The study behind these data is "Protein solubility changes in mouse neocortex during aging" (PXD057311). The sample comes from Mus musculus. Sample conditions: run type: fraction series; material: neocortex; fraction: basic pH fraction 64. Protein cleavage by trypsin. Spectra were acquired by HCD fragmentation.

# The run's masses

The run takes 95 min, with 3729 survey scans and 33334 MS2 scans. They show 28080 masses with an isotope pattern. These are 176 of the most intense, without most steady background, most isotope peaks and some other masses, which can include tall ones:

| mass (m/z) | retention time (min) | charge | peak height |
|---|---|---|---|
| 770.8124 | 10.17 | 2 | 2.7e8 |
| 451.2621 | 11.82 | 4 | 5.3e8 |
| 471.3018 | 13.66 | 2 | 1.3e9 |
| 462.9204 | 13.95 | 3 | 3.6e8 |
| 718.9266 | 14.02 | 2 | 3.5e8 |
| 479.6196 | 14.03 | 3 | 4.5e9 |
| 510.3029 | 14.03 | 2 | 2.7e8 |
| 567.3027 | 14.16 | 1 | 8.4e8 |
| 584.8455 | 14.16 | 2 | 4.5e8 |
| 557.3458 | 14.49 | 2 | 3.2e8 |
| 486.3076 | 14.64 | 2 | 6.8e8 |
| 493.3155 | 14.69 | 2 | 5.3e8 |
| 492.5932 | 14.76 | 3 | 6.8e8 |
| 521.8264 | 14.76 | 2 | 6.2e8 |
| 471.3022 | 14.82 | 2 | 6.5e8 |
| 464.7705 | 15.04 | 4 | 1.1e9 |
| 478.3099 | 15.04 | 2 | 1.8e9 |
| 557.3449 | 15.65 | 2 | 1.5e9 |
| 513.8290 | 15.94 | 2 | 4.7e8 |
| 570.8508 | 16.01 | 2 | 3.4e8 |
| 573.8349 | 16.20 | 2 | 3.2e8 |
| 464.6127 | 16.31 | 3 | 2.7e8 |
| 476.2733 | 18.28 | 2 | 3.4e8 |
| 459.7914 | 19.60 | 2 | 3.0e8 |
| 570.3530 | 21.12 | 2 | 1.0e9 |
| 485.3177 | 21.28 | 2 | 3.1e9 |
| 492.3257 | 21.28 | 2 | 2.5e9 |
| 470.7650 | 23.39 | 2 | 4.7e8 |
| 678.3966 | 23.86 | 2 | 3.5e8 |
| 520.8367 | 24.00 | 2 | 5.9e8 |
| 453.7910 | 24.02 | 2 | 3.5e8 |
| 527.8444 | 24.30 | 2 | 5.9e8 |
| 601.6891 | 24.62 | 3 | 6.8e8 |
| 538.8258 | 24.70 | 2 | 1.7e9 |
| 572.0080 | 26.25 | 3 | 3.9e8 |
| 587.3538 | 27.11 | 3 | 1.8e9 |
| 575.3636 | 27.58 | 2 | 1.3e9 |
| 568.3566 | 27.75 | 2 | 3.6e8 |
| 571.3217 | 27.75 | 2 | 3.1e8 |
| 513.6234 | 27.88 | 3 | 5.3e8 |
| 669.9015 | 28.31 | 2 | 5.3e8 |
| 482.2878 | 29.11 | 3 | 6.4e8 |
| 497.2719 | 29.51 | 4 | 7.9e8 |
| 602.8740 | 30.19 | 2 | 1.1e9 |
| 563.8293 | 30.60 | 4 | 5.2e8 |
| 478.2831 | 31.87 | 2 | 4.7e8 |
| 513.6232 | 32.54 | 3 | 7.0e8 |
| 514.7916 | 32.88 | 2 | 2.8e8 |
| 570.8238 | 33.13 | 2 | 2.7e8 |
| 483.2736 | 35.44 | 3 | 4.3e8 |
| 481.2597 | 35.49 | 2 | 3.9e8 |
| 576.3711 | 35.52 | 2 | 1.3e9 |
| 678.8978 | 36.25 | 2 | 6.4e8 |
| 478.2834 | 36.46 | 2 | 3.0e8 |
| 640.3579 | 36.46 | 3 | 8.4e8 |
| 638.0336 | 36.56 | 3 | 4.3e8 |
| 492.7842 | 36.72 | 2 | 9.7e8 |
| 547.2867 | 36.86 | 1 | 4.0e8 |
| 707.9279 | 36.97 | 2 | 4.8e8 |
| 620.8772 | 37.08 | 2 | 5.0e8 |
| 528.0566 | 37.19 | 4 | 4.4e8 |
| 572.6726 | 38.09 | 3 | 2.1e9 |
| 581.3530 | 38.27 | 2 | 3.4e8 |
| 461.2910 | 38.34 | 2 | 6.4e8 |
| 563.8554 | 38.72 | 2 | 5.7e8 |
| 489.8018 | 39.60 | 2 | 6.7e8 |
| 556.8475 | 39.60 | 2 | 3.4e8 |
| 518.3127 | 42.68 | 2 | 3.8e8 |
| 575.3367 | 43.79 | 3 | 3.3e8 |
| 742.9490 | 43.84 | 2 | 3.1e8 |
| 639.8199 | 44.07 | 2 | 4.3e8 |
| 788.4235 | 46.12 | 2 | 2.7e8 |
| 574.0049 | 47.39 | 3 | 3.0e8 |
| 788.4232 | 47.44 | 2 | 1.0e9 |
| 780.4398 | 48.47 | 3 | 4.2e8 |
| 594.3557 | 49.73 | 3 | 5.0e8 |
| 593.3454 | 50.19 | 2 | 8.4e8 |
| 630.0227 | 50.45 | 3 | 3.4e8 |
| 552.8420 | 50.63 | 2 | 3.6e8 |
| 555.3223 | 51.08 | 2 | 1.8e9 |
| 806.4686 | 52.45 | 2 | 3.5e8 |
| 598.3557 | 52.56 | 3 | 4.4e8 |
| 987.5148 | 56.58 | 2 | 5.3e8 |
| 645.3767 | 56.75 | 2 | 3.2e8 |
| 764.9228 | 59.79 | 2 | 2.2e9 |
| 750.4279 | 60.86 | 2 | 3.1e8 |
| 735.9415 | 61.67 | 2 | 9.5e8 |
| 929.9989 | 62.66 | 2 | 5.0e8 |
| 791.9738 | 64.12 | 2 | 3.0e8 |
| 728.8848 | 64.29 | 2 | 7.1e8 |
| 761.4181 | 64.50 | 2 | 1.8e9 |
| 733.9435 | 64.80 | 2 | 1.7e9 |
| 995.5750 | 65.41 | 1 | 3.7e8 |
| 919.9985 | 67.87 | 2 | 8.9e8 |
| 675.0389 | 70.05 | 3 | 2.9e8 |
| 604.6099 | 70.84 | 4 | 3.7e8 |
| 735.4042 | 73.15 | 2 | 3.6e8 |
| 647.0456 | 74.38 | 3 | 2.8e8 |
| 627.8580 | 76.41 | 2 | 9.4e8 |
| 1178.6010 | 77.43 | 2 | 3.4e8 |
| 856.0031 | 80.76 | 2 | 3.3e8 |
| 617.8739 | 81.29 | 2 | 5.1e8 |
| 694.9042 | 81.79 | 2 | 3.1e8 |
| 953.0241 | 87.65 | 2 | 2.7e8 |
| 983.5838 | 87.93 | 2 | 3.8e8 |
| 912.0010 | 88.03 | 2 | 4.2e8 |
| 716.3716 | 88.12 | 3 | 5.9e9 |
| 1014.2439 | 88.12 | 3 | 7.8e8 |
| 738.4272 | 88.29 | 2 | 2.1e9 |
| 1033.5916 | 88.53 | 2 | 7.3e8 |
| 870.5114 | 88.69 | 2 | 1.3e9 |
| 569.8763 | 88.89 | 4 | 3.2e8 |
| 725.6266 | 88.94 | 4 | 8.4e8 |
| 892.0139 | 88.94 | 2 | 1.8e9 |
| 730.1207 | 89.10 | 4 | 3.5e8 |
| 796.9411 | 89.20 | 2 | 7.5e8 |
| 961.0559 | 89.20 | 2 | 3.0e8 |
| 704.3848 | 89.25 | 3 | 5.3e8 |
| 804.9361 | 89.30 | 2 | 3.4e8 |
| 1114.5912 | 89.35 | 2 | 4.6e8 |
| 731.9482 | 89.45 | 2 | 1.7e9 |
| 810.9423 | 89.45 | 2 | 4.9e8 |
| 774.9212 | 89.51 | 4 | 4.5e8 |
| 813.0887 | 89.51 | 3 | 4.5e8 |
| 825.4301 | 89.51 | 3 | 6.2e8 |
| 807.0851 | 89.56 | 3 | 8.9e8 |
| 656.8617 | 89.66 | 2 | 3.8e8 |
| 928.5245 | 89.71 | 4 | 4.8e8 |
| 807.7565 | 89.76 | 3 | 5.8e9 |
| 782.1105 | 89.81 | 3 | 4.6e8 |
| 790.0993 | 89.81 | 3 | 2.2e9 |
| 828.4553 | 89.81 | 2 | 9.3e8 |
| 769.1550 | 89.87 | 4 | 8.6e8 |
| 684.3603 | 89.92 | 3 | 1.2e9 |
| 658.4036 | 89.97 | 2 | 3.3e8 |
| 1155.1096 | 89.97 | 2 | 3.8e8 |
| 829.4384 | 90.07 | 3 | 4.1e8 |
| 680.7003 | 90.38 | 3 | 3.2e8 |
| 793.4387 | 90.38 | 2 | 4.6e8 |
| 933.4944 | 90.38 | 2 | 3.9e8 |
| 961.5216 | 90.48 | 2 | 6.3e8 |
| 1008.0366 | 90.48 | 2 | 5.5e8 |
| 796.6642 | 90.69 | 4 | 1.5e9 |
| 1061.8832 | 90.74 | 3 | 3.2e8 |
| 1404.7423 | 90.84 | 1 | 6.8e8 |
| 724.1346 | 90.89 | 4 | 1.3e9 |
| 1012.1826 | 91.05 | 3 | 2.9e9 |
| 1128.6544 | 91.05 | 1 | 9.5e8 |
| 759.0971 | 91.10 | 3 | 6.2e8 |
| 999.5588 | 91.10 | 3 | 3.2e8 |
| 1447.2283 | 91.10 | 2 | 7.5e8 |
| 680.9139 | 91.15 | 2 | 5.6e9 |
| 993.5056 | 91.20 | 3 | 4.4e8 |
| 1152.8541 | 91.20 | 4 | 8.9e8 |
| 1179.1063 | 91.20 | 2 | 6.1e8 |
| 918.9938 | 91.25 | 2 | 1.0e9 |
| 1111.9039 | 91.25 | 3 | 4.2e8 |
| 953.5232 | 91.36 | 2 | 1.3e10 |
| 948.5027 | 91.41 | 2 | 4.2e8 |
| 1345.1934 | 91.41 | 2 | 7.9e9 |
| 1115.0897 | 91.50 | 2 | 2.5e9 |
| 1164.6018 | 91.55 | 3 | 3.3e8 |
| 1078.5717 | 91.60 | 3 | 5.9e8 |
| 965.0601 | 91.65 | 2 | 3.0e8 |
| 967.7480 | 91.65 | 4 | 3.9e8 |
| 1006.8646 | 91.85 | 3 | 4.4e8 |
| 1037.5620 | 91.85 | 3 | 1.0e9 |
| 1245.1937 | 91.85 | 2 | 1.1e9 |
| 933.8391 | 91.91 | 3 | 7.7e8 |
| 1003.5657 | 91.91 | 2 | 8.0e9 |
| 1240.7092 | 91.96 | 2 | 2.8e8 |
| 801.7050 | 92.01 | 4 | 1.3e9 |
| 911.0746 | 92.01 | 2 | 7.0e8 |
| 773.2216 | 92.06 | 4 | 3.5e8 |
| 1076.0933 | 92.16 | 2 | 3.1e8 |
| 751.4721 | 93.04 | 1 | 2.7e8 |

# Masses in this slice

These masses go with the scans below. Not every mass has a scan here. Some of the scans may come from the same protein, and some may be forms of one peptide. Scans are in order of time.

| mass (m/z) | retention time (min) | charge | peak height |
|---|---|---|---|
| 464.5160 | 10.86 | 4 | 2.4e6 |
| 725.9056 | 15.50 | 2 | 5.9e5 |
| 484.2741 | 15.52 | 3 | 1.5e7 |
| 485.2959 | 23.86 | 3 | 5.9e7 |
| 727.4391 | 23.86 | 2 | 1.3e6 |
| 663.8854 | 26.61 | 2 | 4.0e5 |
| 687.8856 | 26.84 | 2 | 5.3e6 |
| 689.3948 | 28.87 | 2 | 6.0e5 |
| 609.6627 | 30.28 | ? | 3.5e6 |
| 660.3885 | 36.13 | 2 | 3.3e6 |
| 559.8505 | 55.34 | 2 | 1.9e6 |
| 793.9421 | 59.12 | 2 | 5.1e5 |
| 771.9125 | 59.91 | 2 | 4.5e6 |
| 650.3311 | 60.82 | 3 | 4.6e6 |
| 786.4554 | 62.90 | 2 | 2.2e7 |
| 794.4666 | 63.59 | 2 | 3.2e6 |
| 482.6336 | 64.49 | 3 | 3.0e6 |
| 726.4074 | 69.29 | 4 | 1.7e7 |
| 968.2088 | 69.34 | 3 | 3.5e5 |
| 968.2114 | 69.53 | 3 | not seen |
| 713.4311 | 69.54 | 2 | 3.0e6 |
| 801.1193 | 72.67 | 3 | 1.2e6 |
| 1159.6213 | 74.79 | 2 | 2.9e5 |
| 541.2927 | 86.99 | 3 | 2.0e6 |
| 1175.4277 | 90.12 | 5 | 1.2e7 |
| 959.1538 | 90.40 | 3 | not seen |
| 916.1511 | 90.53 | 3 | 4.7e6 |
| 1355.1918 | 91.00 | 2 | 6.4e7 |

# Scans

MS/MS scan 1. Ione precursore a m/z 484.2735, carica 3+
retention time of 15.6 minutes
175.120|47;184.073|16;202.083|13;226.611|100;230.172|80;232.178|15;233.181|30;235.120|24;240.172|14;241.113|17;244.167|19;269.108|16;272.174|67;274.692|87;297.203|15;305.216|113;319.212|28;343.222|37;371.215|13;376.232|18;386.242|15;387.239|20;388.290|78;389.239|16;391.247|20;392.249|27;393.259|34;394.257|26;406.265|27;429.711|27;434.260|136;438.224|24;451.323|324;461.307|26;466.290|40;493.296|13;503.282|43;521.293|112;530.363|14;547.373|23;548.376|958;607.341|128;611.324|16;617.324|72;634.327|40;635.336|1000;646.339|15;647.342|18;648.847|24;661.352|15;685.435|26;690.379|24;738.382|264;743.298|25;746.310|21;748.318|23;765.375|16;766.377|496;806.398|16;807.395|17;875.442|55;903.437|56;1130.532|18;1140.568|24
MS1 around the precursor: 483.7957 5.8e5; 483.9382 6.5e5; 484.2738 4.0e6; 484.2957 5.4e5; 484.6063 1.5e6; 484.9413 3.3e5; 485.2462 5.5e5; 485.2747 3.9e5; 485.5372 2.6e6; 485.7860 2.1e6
Leading candidate: (tmtpro)-ESNMHPK(tmtpro)
Certainty: very strong, 99%
Assignments:
184.07	int SN-H2O
202.08	int SN
235.12	int HP
241.11	int MH-CO
269.11	int MH
274.69	y2++
305.22	cleaved tag
343.22	y3++
406.27	a1
434.26	b1
451.32	y1
493.30	a2
503.28	b2-H2O
521.29	b2
530.36	y2-H2O
548.38	y2
607.34	a3
617.32	b3-H2O
635.34	b3
685.44	y3
738.38	a4
766.38	b4
875.44	a5
903.44	b5

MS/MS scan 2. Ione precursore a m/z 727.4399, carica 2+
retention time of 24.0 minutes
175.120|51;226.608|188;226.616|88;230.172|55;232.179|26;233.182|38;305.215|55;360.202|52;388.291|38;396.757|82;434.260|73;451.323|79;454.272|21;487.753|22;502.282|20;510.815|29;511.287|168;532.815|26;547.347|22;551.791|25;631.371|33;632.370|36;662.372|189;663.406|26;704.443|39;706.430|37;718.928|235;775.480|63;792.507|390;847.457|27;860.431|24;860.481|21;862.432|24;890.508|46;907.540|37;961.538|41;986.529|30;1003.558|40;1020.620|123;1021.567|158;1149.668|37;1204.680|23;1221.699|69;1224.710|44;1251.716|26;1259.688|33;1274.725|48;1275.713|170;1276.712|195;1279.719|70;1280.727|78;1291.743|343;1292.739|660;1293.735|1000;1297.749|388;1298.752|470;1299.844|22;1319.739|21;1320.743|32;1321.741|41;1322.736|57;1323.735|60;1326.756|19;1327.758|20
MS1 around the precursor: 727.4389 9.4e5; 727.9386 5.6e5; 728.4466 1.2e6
Leading candidate: (tmtpro)-ELDANRK(tmtpro)
Certainty: very strong, 98%
Assignments:
305.22	cleaved tag
396.76	y4++
434.26	b1
451.32	y1
454.27	y5++
502.28	b6++
510.82	y6++
547.35	b2
662.37	b3
704.44	y3-NH3
718.93	prec-NH3++
775.48	y4-NH3
792.51	y4
847.46	b5
890.51	y5-NH3
907.54	y5
986.53	b6-NH3
1003.56	b6
1020.62	y6

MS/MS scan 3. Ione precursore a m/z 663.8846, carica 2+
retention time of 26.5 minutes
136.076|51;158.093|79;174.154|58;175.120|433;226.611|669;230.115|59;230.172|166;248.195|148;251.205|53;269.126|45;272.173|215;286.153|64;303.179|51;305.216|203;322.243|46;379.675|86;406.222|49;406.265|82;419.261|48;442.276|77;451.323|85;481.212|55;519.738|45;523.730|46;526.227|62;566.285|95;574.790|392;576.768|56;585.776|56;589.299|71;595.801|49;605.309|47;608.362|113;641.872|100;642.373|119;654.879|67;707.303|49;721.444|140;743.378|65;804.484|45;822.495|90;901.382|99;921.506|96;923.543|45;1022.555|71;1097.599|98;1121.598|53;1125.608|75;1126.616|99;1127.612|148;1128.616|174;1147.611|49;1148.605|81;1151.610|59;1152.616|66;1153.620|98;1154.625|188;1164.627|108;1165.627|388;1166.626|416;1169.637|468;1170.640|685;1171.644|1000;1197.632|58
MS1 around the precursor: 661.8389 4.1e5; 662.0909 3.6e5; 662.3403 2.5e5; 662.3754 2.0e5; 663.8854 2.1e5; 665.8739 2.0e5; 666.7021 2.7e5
Leading candidate: (tmtpro)-TTTLTTTQR
Certainty: very strong, 99%
Assignments:
158.09	y1-NH3
175.12	y1
286.15	y2-NH3
303.18	y2
305.22	cleaved tag
406.27	b1
589.30	y5-NH3
608.36	b3
654.88	prec-H2O++
721.44	b4
804.48	b5-H2O
822.50	b5
921.51	y8
923.54	b6

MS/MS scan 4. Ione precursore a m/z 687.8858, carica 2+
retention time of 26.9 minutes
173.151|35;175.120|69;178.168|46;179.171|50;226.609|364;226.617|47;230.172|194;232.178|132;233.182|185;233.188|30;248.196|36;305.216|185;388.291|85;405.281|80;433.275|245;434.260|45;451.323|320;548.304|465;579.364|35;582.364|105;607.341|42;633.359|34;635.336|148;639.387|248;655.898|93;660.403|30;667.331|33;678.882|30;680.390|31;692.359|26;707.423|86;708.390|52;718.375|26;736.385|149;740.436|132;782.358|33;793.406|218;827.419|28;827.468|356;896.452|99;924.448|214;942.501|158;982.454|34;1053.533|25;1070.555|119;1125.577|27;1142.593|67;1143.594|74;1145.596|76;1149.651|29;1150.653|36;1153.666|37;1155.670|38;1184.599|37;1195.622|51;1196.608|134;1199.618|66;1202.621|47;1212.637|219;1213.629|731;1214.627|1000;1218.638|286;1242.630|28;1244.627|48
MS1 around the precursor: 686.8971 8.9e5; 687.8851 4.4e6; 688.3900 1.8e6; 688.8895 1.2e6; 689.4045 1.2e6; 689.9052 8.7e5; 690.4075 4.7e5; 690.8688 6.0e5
Leading candidate: (tmtpro)-QDSTGMK(tmtpro)
Certainty: very strong, 99%
Assignments:
305.22	cleaved tag
405.28	a1
433.28	b1
451.32	y1
548.30	b2
582.36	y2
607.34	a3
635.34	b3
639.39	y3
678.88	prec-H2O++
708.39	a4
718.38	b4-H2O
736.39	b4
740.44	y4
793.41	b5
827.47	y5
896.45	a6
924.45	b6
942.50	y6

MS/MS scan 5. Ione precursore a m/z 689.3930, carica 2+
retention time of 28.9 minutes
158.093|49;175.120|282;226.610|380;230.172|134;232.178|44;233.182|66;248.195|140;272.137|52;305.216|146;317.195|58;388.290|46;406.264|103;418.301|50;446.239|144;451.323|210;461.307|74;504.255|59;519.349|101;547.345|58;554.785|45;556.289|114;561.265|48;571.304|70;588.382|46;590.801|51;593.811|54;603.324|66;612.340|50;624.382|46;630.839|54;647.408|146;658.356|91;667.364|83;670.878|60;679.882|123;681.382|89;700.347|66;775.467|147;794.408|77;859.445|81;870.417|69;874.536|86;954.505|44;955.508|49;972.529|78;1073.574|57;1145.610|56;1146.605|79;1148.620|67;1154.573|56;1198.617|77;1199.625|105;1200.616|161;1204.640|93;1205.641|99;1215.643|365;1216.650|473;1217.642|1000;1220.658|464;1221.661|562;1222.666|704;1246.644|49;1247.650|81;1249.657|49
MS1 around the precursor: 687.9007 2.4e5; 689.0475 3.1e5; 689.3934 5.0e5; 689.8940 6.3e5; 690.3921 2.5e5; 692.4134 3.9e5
Leading candidate: (tmtpro)-TLQQVSQNR
Certainty: strong, 90%
Assignments:
158.09	y1-NH3
175.12	y1
272.14	y2-NH3
305.22	cleaved tag
406.26	b1
504.26	y4
519.35	b2
603.32	y5
647.41	b3
775.47	b4
859.45	y7
874.54	b5
955.51	y8-NH3
972.53	y8

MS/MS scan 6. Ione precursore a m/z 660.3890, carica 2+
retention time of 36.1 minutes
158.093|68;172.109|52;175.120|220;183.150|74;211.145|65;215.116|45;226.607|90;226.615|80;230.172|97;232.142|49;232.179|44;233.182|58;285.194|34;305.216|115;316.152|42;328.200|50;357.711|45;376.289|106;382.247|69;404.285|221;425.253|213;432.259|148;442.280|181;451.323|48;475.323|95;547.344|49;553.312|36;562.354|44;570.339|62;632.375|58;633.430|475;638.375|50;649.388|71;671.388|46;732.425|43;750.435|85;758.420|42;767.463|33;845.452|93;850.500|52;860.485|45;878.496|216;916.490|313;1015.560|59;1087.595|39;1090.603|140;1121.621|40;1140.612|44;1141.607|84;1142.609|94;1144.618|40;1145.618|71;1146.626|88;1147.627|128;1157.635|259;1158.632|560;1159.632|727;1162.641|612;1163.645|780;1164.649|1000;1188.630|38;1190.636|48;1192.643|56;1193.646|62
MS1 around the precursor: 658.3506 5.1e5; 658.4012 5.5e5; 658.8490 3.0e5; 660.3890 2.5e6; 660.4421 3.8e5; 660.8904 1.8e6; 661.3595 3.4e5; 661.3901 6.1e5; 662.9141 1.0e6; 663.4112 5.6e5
Leading candidate: (tmtpro)-VASSTQPLGR
Certainty: very strong, 99%
Assignments:
158.09	y1-NH3
175.12	y1
215.12	y2-NH3
232.14	y2
305.22	cleaved tag
328.20	y3-NH3
376.29	a1
404.29	b1
425.25	y4-NH3
442.28	y4
475.32	b2
553.31	y5-NH3
562.35	b3
570.34	y5
649.39	b4
671.39	y6
732.43	b5-H2O
750.44	b5
758.42	y7
845.45	y8
850.50	a6
860.49	b6-H2O
878.50	b6
916.49	y9

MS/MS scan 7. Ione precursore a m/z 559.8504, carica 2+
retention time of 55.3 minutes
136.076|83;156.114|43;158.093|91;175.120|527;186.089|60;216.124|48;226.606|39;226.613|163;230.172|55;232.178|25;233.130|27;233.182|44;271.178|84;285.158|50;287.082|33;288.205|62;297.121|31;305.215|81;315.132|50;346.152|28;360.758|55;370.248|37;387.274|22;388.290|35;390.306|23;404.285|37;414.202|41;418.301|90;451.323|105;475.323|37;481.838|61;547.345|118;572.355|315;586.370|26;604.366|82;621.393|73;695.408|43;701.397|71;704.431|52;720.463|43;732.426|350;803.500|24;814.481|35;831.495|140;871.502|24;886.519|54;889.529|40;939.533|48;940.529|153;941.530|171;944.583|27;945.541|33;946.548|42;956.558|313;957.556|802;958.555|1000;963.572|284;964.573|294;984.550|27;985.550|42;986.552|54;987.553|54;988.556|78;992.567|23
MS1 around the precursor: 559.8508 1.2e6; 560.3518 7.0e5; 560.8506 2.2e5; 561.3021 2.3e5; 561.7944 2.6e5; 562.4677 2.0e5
Leading candidate: (tmtpro)-LEGQVLR
Certainty: moderate, 75%
Not ruled out: (tmtpro)-IEGQVIR, very weak, 20%
Assignments (first sequence):
158.09	y1-NH3
175.12	y1
271.18	y2-NH3
285.16	int GQV
288.21	y2
297.12	int EGQ-H2O
305.22	cleaved tag
315.13	int EGQ
370.25	y3-NH3
387.27	y3
390.31	a1
414.20	int EGQV
418.30	b1
547.35	b2
572.36	y5
604.37	b3
701.40	y6
704.43	a4
732.43	b4
803.50	a5
831.50	b5
944.58	b6

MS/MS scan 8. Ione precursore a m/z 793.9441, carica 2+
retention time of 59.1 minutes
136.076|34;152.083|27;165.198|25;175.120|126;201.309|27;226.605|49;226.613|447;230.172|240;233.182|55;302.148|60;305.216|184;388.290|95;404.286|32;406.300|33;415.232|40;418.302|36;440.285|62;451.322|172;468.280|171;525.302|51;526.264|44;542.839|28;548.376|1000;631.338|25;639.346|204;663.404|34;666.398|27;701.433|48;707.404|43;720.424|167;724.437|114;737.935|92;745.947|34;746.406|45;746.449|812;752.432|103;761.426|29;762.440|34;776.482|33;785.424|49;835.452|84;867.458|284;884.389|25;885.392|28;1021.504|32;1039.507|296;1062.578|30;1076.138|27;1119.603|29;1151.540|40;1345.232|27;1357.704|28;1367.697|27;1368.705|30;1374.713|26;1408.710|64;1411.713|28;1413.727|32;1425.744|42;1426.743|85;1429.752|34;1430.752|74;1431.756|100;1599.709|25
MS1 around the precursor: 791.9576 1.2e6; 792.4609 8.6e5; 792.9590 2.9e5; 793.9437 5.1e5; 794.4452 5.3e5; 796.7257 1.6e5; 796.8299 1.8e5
Leading candidate: (tmtpro)-YGNLDGDPK(tmtpro)
Certainty: very strong, 99%
Assignments:
136.08	imm. Y
305.22	cleaved tag
440.29	a1
451.32	y1
468.28	b1
525.30	b2
548.38	y2
639.35	b3
663.40	y3
720.42	y4
724.44	a4
752.43	b4
785.42	prec-NH3++
835.45	y5
867.46	b5
1021.50	b7-H2O
1039.51	b7
1062.58	y7
1119.60	y8

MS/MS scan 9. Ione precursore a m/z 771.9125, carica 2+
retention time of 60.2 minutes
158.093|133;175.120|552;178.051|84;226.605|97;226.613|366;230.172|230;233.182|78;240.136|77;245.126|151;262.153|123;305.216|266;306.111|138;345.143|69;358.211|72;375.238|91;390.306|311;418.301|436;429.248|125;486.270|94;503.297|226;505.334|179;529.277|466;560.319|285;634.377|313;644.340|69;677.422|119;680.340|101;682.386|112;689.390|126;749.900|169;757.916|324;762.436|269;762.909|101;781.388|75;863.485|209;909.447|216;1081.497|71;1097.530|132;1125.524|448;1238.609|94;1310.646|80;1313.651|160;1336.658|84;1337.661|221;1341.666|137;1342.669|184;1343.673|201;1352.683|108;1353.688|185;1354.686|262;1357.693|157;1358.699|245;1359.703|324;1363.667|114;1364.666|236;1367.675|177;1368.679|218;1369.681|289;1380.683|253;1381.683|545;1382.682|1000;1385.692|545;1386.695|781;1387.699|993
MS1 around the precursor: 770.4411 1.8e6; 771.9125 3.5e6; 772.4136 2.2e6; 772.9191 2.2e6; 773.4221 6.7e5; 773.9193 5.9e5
Leading candidate: (tmtpro)-LTENDFSGLSR
Certainty: moderate, 75%
Not ruled out: another sequence or form, very weak, 25%
Assignments:
158.09	y1-NH3
175.12	y1
245.13	y2-NH3
262.15	y2
305.22	cleaved tag
358.21	y3-NH3
375.24	y3
390.31	a1
418.30	b1
762.44	b4
762.91	prec-H2O++
781.39	y7
1125.52	y10

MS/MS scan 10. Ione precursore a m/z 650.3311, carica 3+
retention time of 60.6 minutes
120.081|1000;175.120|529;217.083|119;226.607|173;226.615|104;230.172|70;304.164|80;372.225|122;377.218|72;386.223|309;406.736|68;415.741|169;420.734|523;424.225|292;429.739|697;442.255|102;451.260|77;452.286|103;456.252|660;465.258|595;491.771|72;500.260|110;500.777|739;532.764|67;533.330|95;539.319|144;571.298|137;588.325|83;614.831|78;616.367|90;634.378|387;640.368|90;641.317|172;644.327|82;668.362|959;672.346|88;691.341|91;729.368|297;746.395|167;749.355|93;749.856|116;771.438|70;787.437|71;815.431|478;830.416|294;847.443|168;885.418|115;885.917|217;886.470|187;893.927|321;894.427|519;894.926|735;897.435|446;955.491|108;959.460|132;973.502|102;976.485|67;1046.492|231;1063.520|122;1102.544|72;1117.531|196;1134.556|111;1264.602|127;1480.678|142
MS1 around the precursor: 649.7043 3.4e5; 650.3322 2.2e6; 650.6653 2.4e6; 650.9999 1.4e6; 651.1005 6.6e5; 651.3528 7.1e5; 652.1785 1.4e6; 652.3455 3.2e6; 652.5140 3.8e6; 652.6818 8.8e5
Leading candidate: (tmtpro)-FSEFASETGTAGRER
Certainty: very strong, 99%
Assignments:
120.08	imm. F
175.12	y1
217.08	int SE
304.16	y2
424.23	y8++
442.26	y3-H2O
452.29	b1
500.26	y4-NH3
539.32	b2
571.30	y5-NH3
588.33	y5
640.37	a3
641.32	y12++
644.33	prec-H2O+++
668.36	b3
672.35	y6-NH3
729.37	y7-NH3
746.40	y7
749.36	y14++
749.86	y14++ iso1
787.44	a4
815.43	b4
830.42	y8-NH3
847.44	y8
886.47	b5
955.49	b6-H2O
959.46	y9-NH3
973.50	b6
976.49	y9
1046.49	y10-NH3
1063.52	y10
1102.54	b7
1117.53	y11-NH3
1134.56	y11
1264.60	y12-NH3
1480.68	y14-NH3

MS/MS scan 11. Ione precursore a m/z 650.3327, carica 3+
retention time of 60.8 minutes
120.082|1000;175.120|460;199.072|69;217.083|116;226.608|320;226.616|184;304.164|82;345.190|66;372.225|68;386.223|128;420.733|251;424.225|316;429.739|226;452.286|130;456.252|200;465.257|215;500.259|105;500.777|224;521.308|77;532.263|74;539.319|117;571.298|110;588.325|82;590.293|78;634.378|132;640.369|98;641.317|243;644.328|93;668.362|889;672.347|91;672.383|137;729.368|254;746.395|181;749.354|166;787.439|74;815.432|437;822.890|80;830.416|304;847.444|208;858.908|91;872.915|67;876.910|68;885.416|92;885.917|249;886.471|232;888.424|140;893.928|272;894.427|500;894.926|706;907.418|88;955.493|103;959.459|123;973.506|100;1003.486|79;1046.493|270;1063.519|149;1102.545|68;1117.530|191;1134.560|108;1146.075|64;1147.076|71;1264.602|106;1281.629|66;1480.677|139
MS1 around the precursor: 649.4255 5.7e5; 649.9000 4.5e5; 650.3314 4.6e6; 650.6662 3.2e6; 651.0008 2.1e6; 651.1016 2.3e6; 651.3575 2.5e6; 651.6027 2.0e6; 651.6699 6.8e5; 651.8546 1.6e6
The same precursor as scan 10 and at about the same time. The peaks in common include scan 10's y5, y7, y8, y8++, y10, y11, y12++ and y14++.
Leading candidate: (tmtpro)-FSEFASETGTAGRER
Certainty: very strong, 99%
Assignments:
120.08	imm. F
175.12	y1
199.07	int SE-H2O
217.08	int SE
304.16	y2
345.19	y6++
424.23	y8++
452.29	b1
500.26	y4-NH3
521.31	b2-H2O
532.26	y10++
539.32	b2
571.30	y5-NH3
588.33	y5
640.37	a3
641.32	y12++
644.33	prec-H2O+++
668.36	b3
672.35	y6-NH3
729.37	y7-NH3
746.40	y7
749.35	y14++
787.44	a4
815.43	b4
830.42	y8-NH3
847.44	y8
886.47	b5
955.49	b6-H2O
959.46	y9-NH3
973.51	b6
1046.49	y10-NH3
1063.52	y10
1102.55	b7
1117.53	y11-NH3
1134.56	y11
1264.60	y12-NH3
1281.63	y12
1480.68	y14-NH3

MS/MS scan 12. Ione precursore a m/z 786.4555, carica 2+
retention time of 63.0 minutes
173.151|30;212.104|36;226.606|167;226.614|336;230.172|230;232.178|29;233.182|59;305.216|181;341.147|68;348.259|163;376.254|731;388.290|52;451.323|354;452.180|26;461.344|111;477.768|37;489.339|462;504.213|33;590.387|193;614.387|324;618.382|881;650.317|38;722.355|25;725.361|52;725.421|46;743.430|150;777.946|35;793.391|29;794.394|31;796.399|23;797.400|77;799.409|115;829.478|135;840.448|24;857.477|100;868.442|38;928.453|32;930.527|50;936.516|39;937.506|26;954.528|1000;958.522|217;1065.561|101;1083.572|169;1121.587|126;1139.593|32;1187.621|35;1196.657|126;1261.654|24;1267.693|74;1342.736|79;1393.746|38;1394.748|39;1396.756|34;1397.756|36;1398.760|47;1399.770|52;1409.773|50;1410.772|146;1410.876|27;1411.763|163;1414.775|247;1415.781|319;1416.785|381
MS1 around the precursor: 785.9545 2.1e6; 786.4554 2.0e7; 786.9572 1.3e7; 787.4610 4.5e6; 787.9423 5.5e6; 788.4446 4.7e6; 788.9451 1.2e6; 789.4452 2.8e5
Leading candidate: (tmtpro)-AIEPNEYK(tmtpro)
Certainty: very strong, 99%
Assignments:
212.10	int PN
305.22	cleaved tag
341.15	int EPN
348.26	a1
376.25	b1
451.32	y1
461.34	a2
477.77	y5++
489.34	b2
504.21	int PNEY
590.39	a3
614.39	y2
618.38	b3
725.42	y3-H2O
743.43	y3
777.95	prec-NH3++
829.48	b5
840.45	y4-NH3
857.48	y4
930.53	a6
936.52	y5-H2O
937.51	y5-NH3
954.53	y5
958.52	b6
1065.56	y6-H2O
1083.57	y6
1121.59	b7
1196.66	y7

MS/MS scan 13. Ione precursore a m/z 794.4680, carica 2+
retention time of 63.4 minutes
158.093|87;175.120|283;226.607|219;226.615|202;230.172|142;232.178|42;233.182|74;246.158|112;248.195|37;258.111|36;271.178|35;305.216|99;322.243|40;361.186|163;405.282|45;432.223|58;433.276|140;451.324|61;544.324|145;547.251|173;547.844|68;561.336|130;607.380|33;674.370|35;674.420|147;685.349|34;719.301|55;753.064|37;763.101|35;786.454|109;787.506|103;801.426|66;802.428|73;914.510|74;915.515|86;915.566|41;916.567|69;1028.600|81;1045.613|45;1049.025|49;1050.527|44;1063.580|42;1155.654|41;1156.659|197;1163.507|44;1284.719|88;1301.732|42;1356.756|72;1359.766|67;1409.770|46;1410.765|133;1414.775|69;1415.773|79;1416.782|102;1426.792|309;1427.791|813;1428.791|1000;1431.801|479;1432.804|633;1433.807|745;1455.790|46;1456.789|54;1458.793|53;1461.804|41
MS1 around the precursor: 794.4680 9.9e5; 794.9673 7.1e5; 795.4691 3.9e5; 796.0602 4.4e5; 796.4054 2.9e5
Leading candidate: (tmtpro)-QQLLQEQQLR
Certainty: very strong, 99%
Assignments:
158.09	y1-NH3
175.12	y1
271.18	y2-NH3
305.22	cleaved tag
405.28	a1
433.28	b1
544.32	y4
561.34	b2
674.42	b3
787.51	b4
801.43	y6
914.51	y7
915.52	y7 iso1
915.57	b5
1155.65	y9

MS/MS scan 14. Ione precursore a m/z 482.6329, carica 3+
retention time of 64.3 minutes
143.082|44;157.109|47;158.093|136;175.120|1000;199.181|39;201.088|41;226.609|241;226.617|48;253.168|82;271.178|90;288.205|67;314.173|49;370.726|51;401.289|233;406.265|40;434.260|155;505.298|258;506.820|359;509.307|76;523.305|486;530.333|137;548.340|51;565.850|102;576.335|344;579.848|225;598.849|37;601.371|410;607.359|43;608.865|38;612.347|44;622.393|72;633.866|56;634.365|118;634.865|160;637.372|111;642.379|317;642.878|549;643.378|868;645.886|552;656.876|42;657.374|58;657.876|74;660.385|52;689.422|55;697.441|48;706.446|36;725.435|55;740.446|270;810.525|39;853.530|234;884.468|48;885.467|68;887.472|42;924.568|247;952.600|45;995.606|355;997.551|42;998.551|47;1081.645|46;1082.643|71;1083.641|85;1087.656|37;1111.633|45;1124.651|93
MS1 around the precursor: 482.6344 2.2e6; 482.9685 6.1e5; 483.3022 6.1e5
Leading candidate: (tmtpro)-EAALRAELIR
Certainty: very strong, 99%
Assignments:
143.08	int AA
157.11	y1-H2O
158.09	y1-NH3
175.12	y1
201.09	int AE
271.18	y2-NH3
288.21	y2
314.17	int AEL
370.73	y6-NH3++
401.29	y3
406.27	a1
434.26	b1
505.30	b2
506.82	y9++
523.31	b7++
530.33	y4
548.34	a3
576.34	b3
579.85	b8++
601.37	y5
689.42	b4
740.45	y6-NH3
853.53	y7-NH3
924.57	y8-NH3
995.61	y9-NH3

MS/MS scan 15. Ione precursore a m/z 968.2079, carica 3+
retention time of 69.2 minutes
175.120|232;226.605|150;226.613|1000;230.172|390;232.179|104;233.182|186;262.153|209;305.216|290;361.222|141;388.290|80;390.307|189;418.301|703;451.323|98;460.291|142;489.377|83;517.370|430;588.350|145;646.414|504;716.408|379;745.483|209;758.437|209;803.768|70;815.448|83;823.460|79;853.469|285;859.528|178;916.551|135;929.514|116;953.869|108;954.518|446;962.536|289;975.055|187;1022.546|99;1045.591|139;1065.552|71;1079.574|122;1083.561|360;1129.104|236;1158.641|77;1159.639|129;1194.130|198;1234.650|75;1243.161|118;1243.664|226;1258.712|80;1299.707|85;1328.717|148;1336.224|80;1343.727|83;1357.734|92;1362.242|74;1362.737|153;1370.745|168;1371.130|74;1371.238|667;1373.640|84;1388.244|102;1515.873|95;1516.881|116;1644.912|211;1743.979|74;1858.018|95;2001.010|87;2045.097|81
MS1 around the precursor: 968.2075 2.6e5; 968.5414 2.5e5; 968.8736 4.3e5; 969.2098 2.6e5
Leading candidate: (tmtpro)-LVEVNGENVEK(tmtpro)ETHQQVVSR
Certainty: very strong, 99%
Assignments:
175.12	y1
262.15	y2
305.22	cleaved tag
361.22	y3
390.31	a1
418.30	b1
460.29	y4
489.38	a2
517.37	b2
588.35	y5
646.41	b3
716.41	y6
745.48	b4
758.44	y10++
853.47	y7
859.53	b5
916.55	b6
929.51	y13++
954.52	y8
962.54	prec-NH3+++
975.06	b12++
1022.55	y15++
1045.59	b7
1065.55	y9-H2O
1079.57	y16++
1083.56	y9
1129.10	y17++
1159.64	b8
1234.65	y19-NH3++
1243.16	y19++
1243.66	y19++ iso1
1258.71	b9
1515.87	y10
1516.88	y10 iso1
1644.91	y11
1743.98	y12
1858.02	y13

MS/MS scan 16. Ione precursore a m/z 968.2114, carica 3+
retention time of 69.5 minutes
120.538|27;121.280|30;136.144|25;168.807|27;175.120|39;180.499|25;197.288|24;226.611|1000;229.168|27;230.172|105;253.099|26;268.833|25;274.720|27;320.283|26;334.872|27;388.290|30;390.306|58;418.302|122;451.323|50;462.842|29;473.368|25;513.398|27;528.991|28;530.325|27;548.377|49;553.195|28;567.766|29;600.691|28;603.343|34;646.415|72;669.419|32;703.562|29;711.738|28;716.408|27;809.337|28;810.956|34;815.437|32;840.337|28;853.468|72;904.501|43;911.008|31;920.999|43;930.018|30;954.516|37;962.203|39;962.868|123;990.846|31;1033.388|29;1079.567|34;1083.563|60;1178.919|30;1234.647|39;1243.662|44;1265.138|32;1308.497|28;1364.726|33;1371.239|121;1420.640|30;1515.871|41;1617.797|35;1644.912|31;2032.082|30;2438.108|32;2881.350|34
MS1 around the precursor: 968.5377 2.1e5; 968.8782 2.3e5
The same precursor as scan 15 and at about the same time. Shared peaks include that scan's y1, y6, y7, y8, y9, y10, y11 and y16++.
Leading candidate: (tmtpro)-LVEVNGENVEK(tmtpro)ETHQQVVSR
Certainty: very strong, 99%
Assignments:
175.12	y1
390.31	a1
418.30	b1
646.42	b3
716.41	y6
853.47	y7
921.00	y13-NH3++
954.52	y8
962.20	prec-H2O+++
1079.57	y16++
1083.56	y9
1234.65	y19-NH3++
1515.87	y10
1644.91	y11

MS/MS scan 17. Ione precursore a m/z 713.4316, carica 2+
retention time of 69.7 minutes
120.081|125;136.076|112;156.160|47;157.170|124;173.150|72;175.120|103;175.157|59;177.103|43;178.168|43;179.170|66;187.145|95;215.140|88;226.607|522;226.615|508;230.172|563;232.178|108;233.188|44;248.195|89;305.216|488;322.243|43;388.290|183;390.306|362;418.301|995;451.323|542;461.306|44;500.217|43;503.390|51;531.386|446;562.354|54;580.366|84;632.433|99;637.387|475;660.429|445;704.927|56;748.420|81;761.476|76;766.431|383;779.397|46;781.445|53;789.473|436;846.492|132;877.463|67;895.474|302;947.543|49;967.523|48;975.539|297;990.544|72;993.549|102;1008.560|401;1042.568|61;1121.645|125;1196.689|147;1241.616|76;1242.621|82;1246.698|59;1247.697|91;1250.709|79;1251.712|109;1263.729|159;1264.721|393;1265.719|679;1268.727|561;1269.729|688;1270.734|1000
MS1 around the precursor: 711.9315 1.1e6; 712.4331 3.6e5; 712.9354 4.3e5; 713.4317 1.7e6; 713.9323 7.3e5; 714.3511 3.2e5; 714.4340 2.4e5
Leading candidate: (tmtpro)-LLEEGEK(tmtpro)
Certainty: very strong, 99%
Assignments:
305.22	cleaved tag
390.31	a1
418.30	b1
451.32	y1
503.39	a2
531.39	b2
562.35	y2-H2O
580.37	y2
632.43	a3
637.39	y3
660.43	b3
748.42	y4-H2O
761.48	a4
766.43	y4
789.47	b4
846.49	b5
877.46	y5-H2O
895.47	y5
947.54	a6
975.54	b6
990.54	y6-H2O
1008.56	y6

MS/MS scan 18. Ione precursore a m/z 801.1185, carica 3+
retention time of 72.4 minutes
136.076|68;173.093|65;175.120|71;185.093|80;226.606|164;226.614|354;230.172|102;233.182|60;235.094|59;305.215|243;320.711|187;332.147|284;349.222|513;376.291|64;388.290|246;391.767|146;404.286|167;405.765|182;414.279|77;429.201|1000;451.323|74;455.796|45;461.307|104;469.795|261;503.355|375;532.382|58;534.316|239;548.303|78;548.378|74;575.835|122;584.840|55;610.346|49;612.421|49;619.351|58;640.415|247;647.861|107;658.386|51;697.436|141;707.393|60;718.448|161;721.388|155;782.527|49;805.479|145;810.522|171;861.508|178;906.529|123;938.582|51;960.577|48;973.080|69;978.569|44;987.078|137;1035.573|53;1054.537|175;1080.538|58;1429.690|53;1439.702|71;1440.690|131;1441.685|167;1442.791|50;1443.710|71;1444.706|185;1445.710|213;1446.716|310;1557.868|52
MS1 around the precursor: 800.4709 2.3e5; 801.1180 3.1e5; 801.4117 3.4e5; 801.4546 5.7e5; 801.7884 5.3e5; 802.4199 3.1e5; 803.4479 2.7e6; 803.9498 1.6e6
Leading candidate: (tmtpro)-VVHGLQETSGEVK(tmtpro)PPSE
Certainty: very strong, 99%
Assignments:
185.09	int PS
235.09	y2
305.22	cleaved tag
320.71	b3++
332.15	y3
349.22	b4++
376.29	a1
404.29	b1
405.77	b5++
429.20	y4
469.80	b6++
503.36	b2
532.38	int VK(tmtpro)
534.32	b7++
575.84	b8-H2O++
584.84	b8++
612.42	a3
619.35	b9-H2O++
640.42	b3
647.86	b10-H2O++
697.44	b4
718.45	int GEVK(tmtpro)
721.39	b11++
782.53	a5
810.52	b5
861.51	y5
938.58	b6
960.58	y6
978.57	b13-NH3++
987.08	b13++

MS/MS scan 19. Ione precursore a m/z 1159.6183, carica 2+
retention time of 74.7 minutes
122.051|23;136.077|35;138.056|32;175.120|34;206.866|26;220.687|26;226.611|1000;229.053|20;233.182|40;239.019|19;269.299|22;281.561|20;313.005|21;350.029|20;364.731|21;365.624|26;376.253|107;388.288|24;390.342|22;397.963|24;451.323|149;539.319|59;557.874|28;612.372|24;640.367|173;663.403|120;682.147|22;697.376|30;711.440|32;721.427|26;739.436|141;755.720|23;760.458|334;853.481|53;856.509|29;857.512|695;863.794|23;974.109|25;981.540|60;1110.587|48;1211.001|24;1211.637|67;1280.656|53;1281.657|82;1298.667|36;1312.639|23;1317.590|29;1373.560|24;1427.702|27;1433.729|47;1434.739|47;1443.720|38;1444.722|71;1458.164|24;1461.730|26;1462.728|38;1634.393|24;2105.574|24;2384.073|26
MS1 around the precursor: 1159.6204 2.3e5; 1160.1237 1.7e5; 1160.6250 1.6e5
Leading candidate: (tmtpro)-AYTVNQETSYPPPDK(tmtpro)
Certainty: very strong, 99%
Assignments:
136.08	imm. Y
376.25	b1
451.32	y1
539.32	b2
612.37	a3
640.37	b3
663.40	y3
711.44	a4
721.43	b4-H2O
739.44	b4
760.46	y4
853.48	b5
857.51	y5
981.54	b6
1110.59	b7
1211.64	b8
1280.66	b9-H2O
1281.66	b9-H2O iso1
1298.67	b9
1433.73	a10
1434.74	a10 iso1
1443.72	b10-H2O
1461.73	b10
1462.73	b10 iso1

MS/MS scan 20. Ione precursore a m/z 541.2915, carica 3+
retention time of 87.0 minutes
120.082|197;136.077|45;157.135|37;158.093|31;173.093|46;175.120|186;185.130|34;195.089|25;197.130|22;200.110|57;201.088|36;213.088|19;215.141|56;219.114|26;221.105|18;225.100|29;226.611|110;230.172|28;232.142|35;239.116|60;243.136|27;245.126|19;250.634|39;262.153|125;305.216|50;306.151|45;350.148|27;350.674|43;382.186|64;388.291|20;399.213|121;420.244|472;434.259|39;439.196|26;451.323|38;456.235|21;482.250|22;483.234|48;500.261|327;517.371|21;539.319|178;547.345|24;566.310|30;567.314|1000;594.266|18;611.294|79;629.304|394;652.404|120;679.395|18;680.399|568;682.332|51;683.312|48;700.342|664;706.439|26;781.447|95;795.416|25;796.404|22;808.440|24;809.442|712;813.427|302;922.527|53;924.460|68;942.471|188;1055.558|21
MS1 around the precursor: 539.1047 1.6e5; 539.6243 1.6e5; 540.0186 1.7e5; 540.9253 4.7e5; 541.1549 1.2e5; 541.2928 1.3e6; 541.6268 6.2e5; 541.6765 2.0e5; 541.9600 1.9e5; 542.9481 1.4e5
Leading candidate: (tmtpro)-DFLELAETHSR
Certainty: very strong, 99%
Assignments:
120.08	imm. F
157.14	int LA-CO
158.09	y1-NH3
173.09	int AE-CO
175.12	y1
185.13	int LA
200.11	y3++
201.09	int AE
215.14	int LE-CO
221.11	int TH-H2O
225.10	int HS
239.12	int TH
243.14	int LE
245.13	y2-NH3
250.63	y4++
262.15	y2
305.22	cleaved tag
306.15	y5-H2O++
350.67	y6++
382.19	y3-NH3
399.21	y3
420.24	b1
439.20	int AETH
482.25	y4-H2O
483.23	y4-NH3
500.26	y4
539.32	a2
567.31	b2
611.29	y5-H2O
629.30	y5
652.40	a3
680.40	b3
682.33	y6-H2O
683.31	y6-NH3
700.34	y6
781.45	a4
795.42	y7-H2O
796.40	y7-NH3
809.44	b4
813.43	y7
922.53	b5
924.46	y8-H2O
942.47	y8
1055.56	y9

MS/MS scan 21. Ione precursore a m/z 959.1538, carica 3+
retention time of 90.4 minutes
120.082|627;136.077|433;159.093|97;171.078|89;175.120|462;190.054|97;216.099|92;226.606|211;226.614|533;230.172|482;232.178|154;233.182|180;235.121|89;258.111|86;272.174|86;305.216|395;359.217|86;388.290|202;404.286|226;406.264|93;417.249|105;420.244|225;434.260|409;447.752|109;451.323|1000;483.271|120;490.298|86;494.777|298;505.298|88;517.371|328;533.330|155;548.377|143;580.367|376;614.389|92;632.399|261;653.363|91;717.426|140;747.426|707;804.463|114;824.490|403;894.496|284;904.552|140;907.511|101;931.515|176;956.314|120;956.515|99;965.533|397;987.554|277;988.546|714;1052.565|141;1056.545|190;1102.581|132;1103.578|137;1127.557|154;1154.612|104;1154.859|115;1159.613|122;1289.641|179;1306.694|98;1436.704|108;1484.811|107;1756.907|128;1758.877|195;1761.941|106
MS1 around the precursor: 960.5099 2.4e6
Leading candidate: (tmtpro)-DLVDFASTSQAFGEDPSSHEK(tmtpro)
Certainty: very strong, 99%
Assignments:
120.08	imm. F
216.10	int SQ
305.22	cleaved tag
359.22	y3++
420.24	b1
451.32	y1
494.78	y6++
533.33	b2
580.37	y2
614.39	b3-H2O
632.40	b3
717.43	y3
747.43	b4
804.46	y4
894.50	b5
965.53	b6
988.55	y6
1052.57	b7
1103.58	y7
1289.64	y9
1436.70	y10

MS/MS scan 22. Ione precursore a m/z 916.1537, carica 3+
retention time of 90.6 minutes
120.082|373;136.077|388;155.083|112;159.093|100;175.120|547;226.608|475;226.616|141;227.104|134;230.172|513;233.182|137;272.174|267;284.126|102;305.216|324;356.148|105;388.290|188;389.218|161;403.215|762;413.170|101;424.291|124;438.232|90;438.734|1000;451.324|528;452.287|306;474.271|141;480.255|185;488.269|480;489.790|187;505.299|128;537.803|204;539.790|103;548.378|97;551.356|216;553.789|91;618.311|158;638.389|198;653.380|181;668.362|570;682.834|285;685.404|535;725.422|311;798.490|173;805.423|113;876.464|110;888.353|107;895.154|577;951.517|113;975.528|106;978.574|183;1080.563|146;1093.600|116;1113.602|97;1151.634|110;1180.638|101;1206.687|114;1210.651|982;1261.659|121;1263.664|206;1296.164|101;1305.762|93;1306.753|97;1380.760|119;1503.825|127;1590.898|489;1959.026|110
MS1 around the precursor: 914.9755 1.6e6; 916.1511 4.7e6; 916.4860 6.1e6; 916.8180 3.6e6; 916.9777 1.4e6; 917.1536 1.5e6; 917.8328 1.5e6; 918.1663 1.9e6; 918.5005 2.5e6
Leading candidate: (tmtpro)-FVSSPEEVM(ox)DVIDEGK(tmtpro)ANR
Certainty: very strong, 99%
Assignments:
120.08	imm. F
175.12	y1
305.22	cleaved tag
356.15	int PEE
424.29	a1
452.29	b1
489.79	y6++
551.36	b2
638.39	b3
653.38	y9++
725.42	b4
951.52	b6
978.57	y6
1080.56	b7
1093.60	y7
1206.69	y8
1305.76	y9
1503.83	y11-CH4SO

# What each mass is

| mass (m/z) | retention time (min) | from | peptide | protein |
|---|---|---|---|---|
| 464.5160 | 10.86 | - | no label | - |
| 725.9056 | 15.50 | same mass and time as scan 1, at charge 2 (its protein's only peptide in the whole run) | (tmtpro)-ESNMHPK(tmtpro) | Rimoc1 (rests on one peptide) |
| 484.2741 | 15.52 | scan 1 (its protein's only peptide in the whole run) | (tmtpro)-ESNMHPK(tmtpro) | Rimoc1 (rests on one peptide) |
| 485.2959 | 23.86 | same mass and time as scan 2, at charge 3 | (tmtpro)-ELDANRK(tmtpro) | Sptbn4 |
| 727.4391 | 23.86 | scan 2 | (tmtpro)-ELDANRK(tmtpro) | Sptbn4 |
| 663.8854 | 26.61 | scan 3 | (tmtpro)-TTTLTTTQR | Kif5c |
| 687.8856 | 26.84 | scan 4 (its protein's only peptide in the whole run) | (tmtpro)-QDSTGMK(tmtpro) | Plekha5 (rests on one peptide) |
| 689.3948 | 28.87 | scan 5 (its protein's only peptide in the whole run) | (tmtpro)-TLQQVSQNR | Tshz3 (rests on one peptide) |
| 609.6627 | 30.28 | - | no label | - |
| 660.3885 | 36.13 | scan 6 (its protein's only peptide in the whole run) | (tmtpro)-VASSTQPLGR | Rnf214 (rests on one peptide) |
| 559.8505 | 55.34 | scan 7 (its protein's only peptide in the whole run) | (tmtpro)-LEGQVLR (I or L uncertain) | Lrrfip2 (rests on one peptide) |
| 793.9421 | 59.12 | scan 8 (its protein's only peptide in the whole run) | (tmtpro)-YGNLDGDPK(tmtpro) | Mtmr7 (rests on one peptide) |
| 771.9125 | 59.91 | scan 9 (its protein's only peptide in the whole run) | (tmtpro)-LTENDFSGLSR (uncertain) | Igsf10, if the peptide is right (rests on one peptide) |
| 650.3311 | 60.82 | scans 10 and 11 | (tmtpro)-FSEFASETGTAGRER | Sptbn4 |
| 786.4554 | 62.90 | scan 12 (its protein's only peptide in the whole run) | (tmtpro)-AIEPNEYK(tmtpro) | Ggct (rests on one peptide) |
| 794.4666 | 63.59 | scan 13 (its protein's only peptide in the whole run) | (tmtpro)-QQLLQEQQLR | Map4k4 (rests on one peptide) |
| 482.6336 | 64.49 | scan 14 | (tmtpro)-EAALRAELIR | Sptbn4 |
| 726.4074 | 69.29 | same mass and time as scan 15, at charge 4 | (tmtpro)-LVEVNGENVEK(tmtpro)ETHQQVVSR | Nherf1 |
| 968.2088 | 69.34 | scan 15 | (tmtpro)-LVEVNGENVEK(tmtpro)ETHQQVVSR | Nherf1 |
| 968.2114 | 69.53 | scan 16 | (tmtpro)-LVEVNGENVEK(tmtpro)ETHQQVVSR | Nherf1 |
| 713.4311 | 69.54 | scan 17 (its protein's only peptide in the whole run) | (tmtpro)-LLEEGEK(tmtpro) | Wdfy3 (rests on one peptide) |
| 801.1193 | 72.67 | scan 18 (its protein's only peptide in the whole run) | (tmtpro)-VVHGLQETSGEVK(tmtpro)PPSE | UPF0461 protein C5orf24 homolog (Q80X32) (rests on one peptide) |
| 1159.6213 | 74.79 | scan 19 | (tmtpro)-AYTVNQETSYPPPDK(tmtpro) | Clmn |
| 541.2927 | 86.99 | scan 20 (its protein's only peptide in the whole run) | (tmtpro)-DFLELAETHSR | Osbp2 (rests on one peptide) |
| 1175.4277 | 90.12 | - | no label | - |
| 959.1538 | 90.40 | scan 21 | (tmtpro)-DLVDFASTSQAFGEDPSSHEK(tmtpro) | Clmn |
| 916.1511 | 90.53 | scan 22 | (tmtpro)-FVSSPEEVM(ox)DVIDEGK(tmtpro)ANR | Kif5c |
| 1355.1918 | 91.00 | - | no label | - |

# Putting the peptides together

- Scans 2, 10, 11 and 14: 3 peptides of Spectrin beta chain (Sptbn4, Q8VIE5). These scans cover residues 415-424, 1765-1779 and 2427-2433 of its 2561 residues.
- Scans 3 and 22: 2 peptides of Kinesin heavy chain isoform 5C (Kif5c, P28738). These scans cover residues 173-191 and 522-530 of its 956 residues.
- Scans 19 and 21: 2 peptides of Calmin (Clmn, Q8C5W0). These scans cover residues 335-349 and 579-599 of its 1052 residues.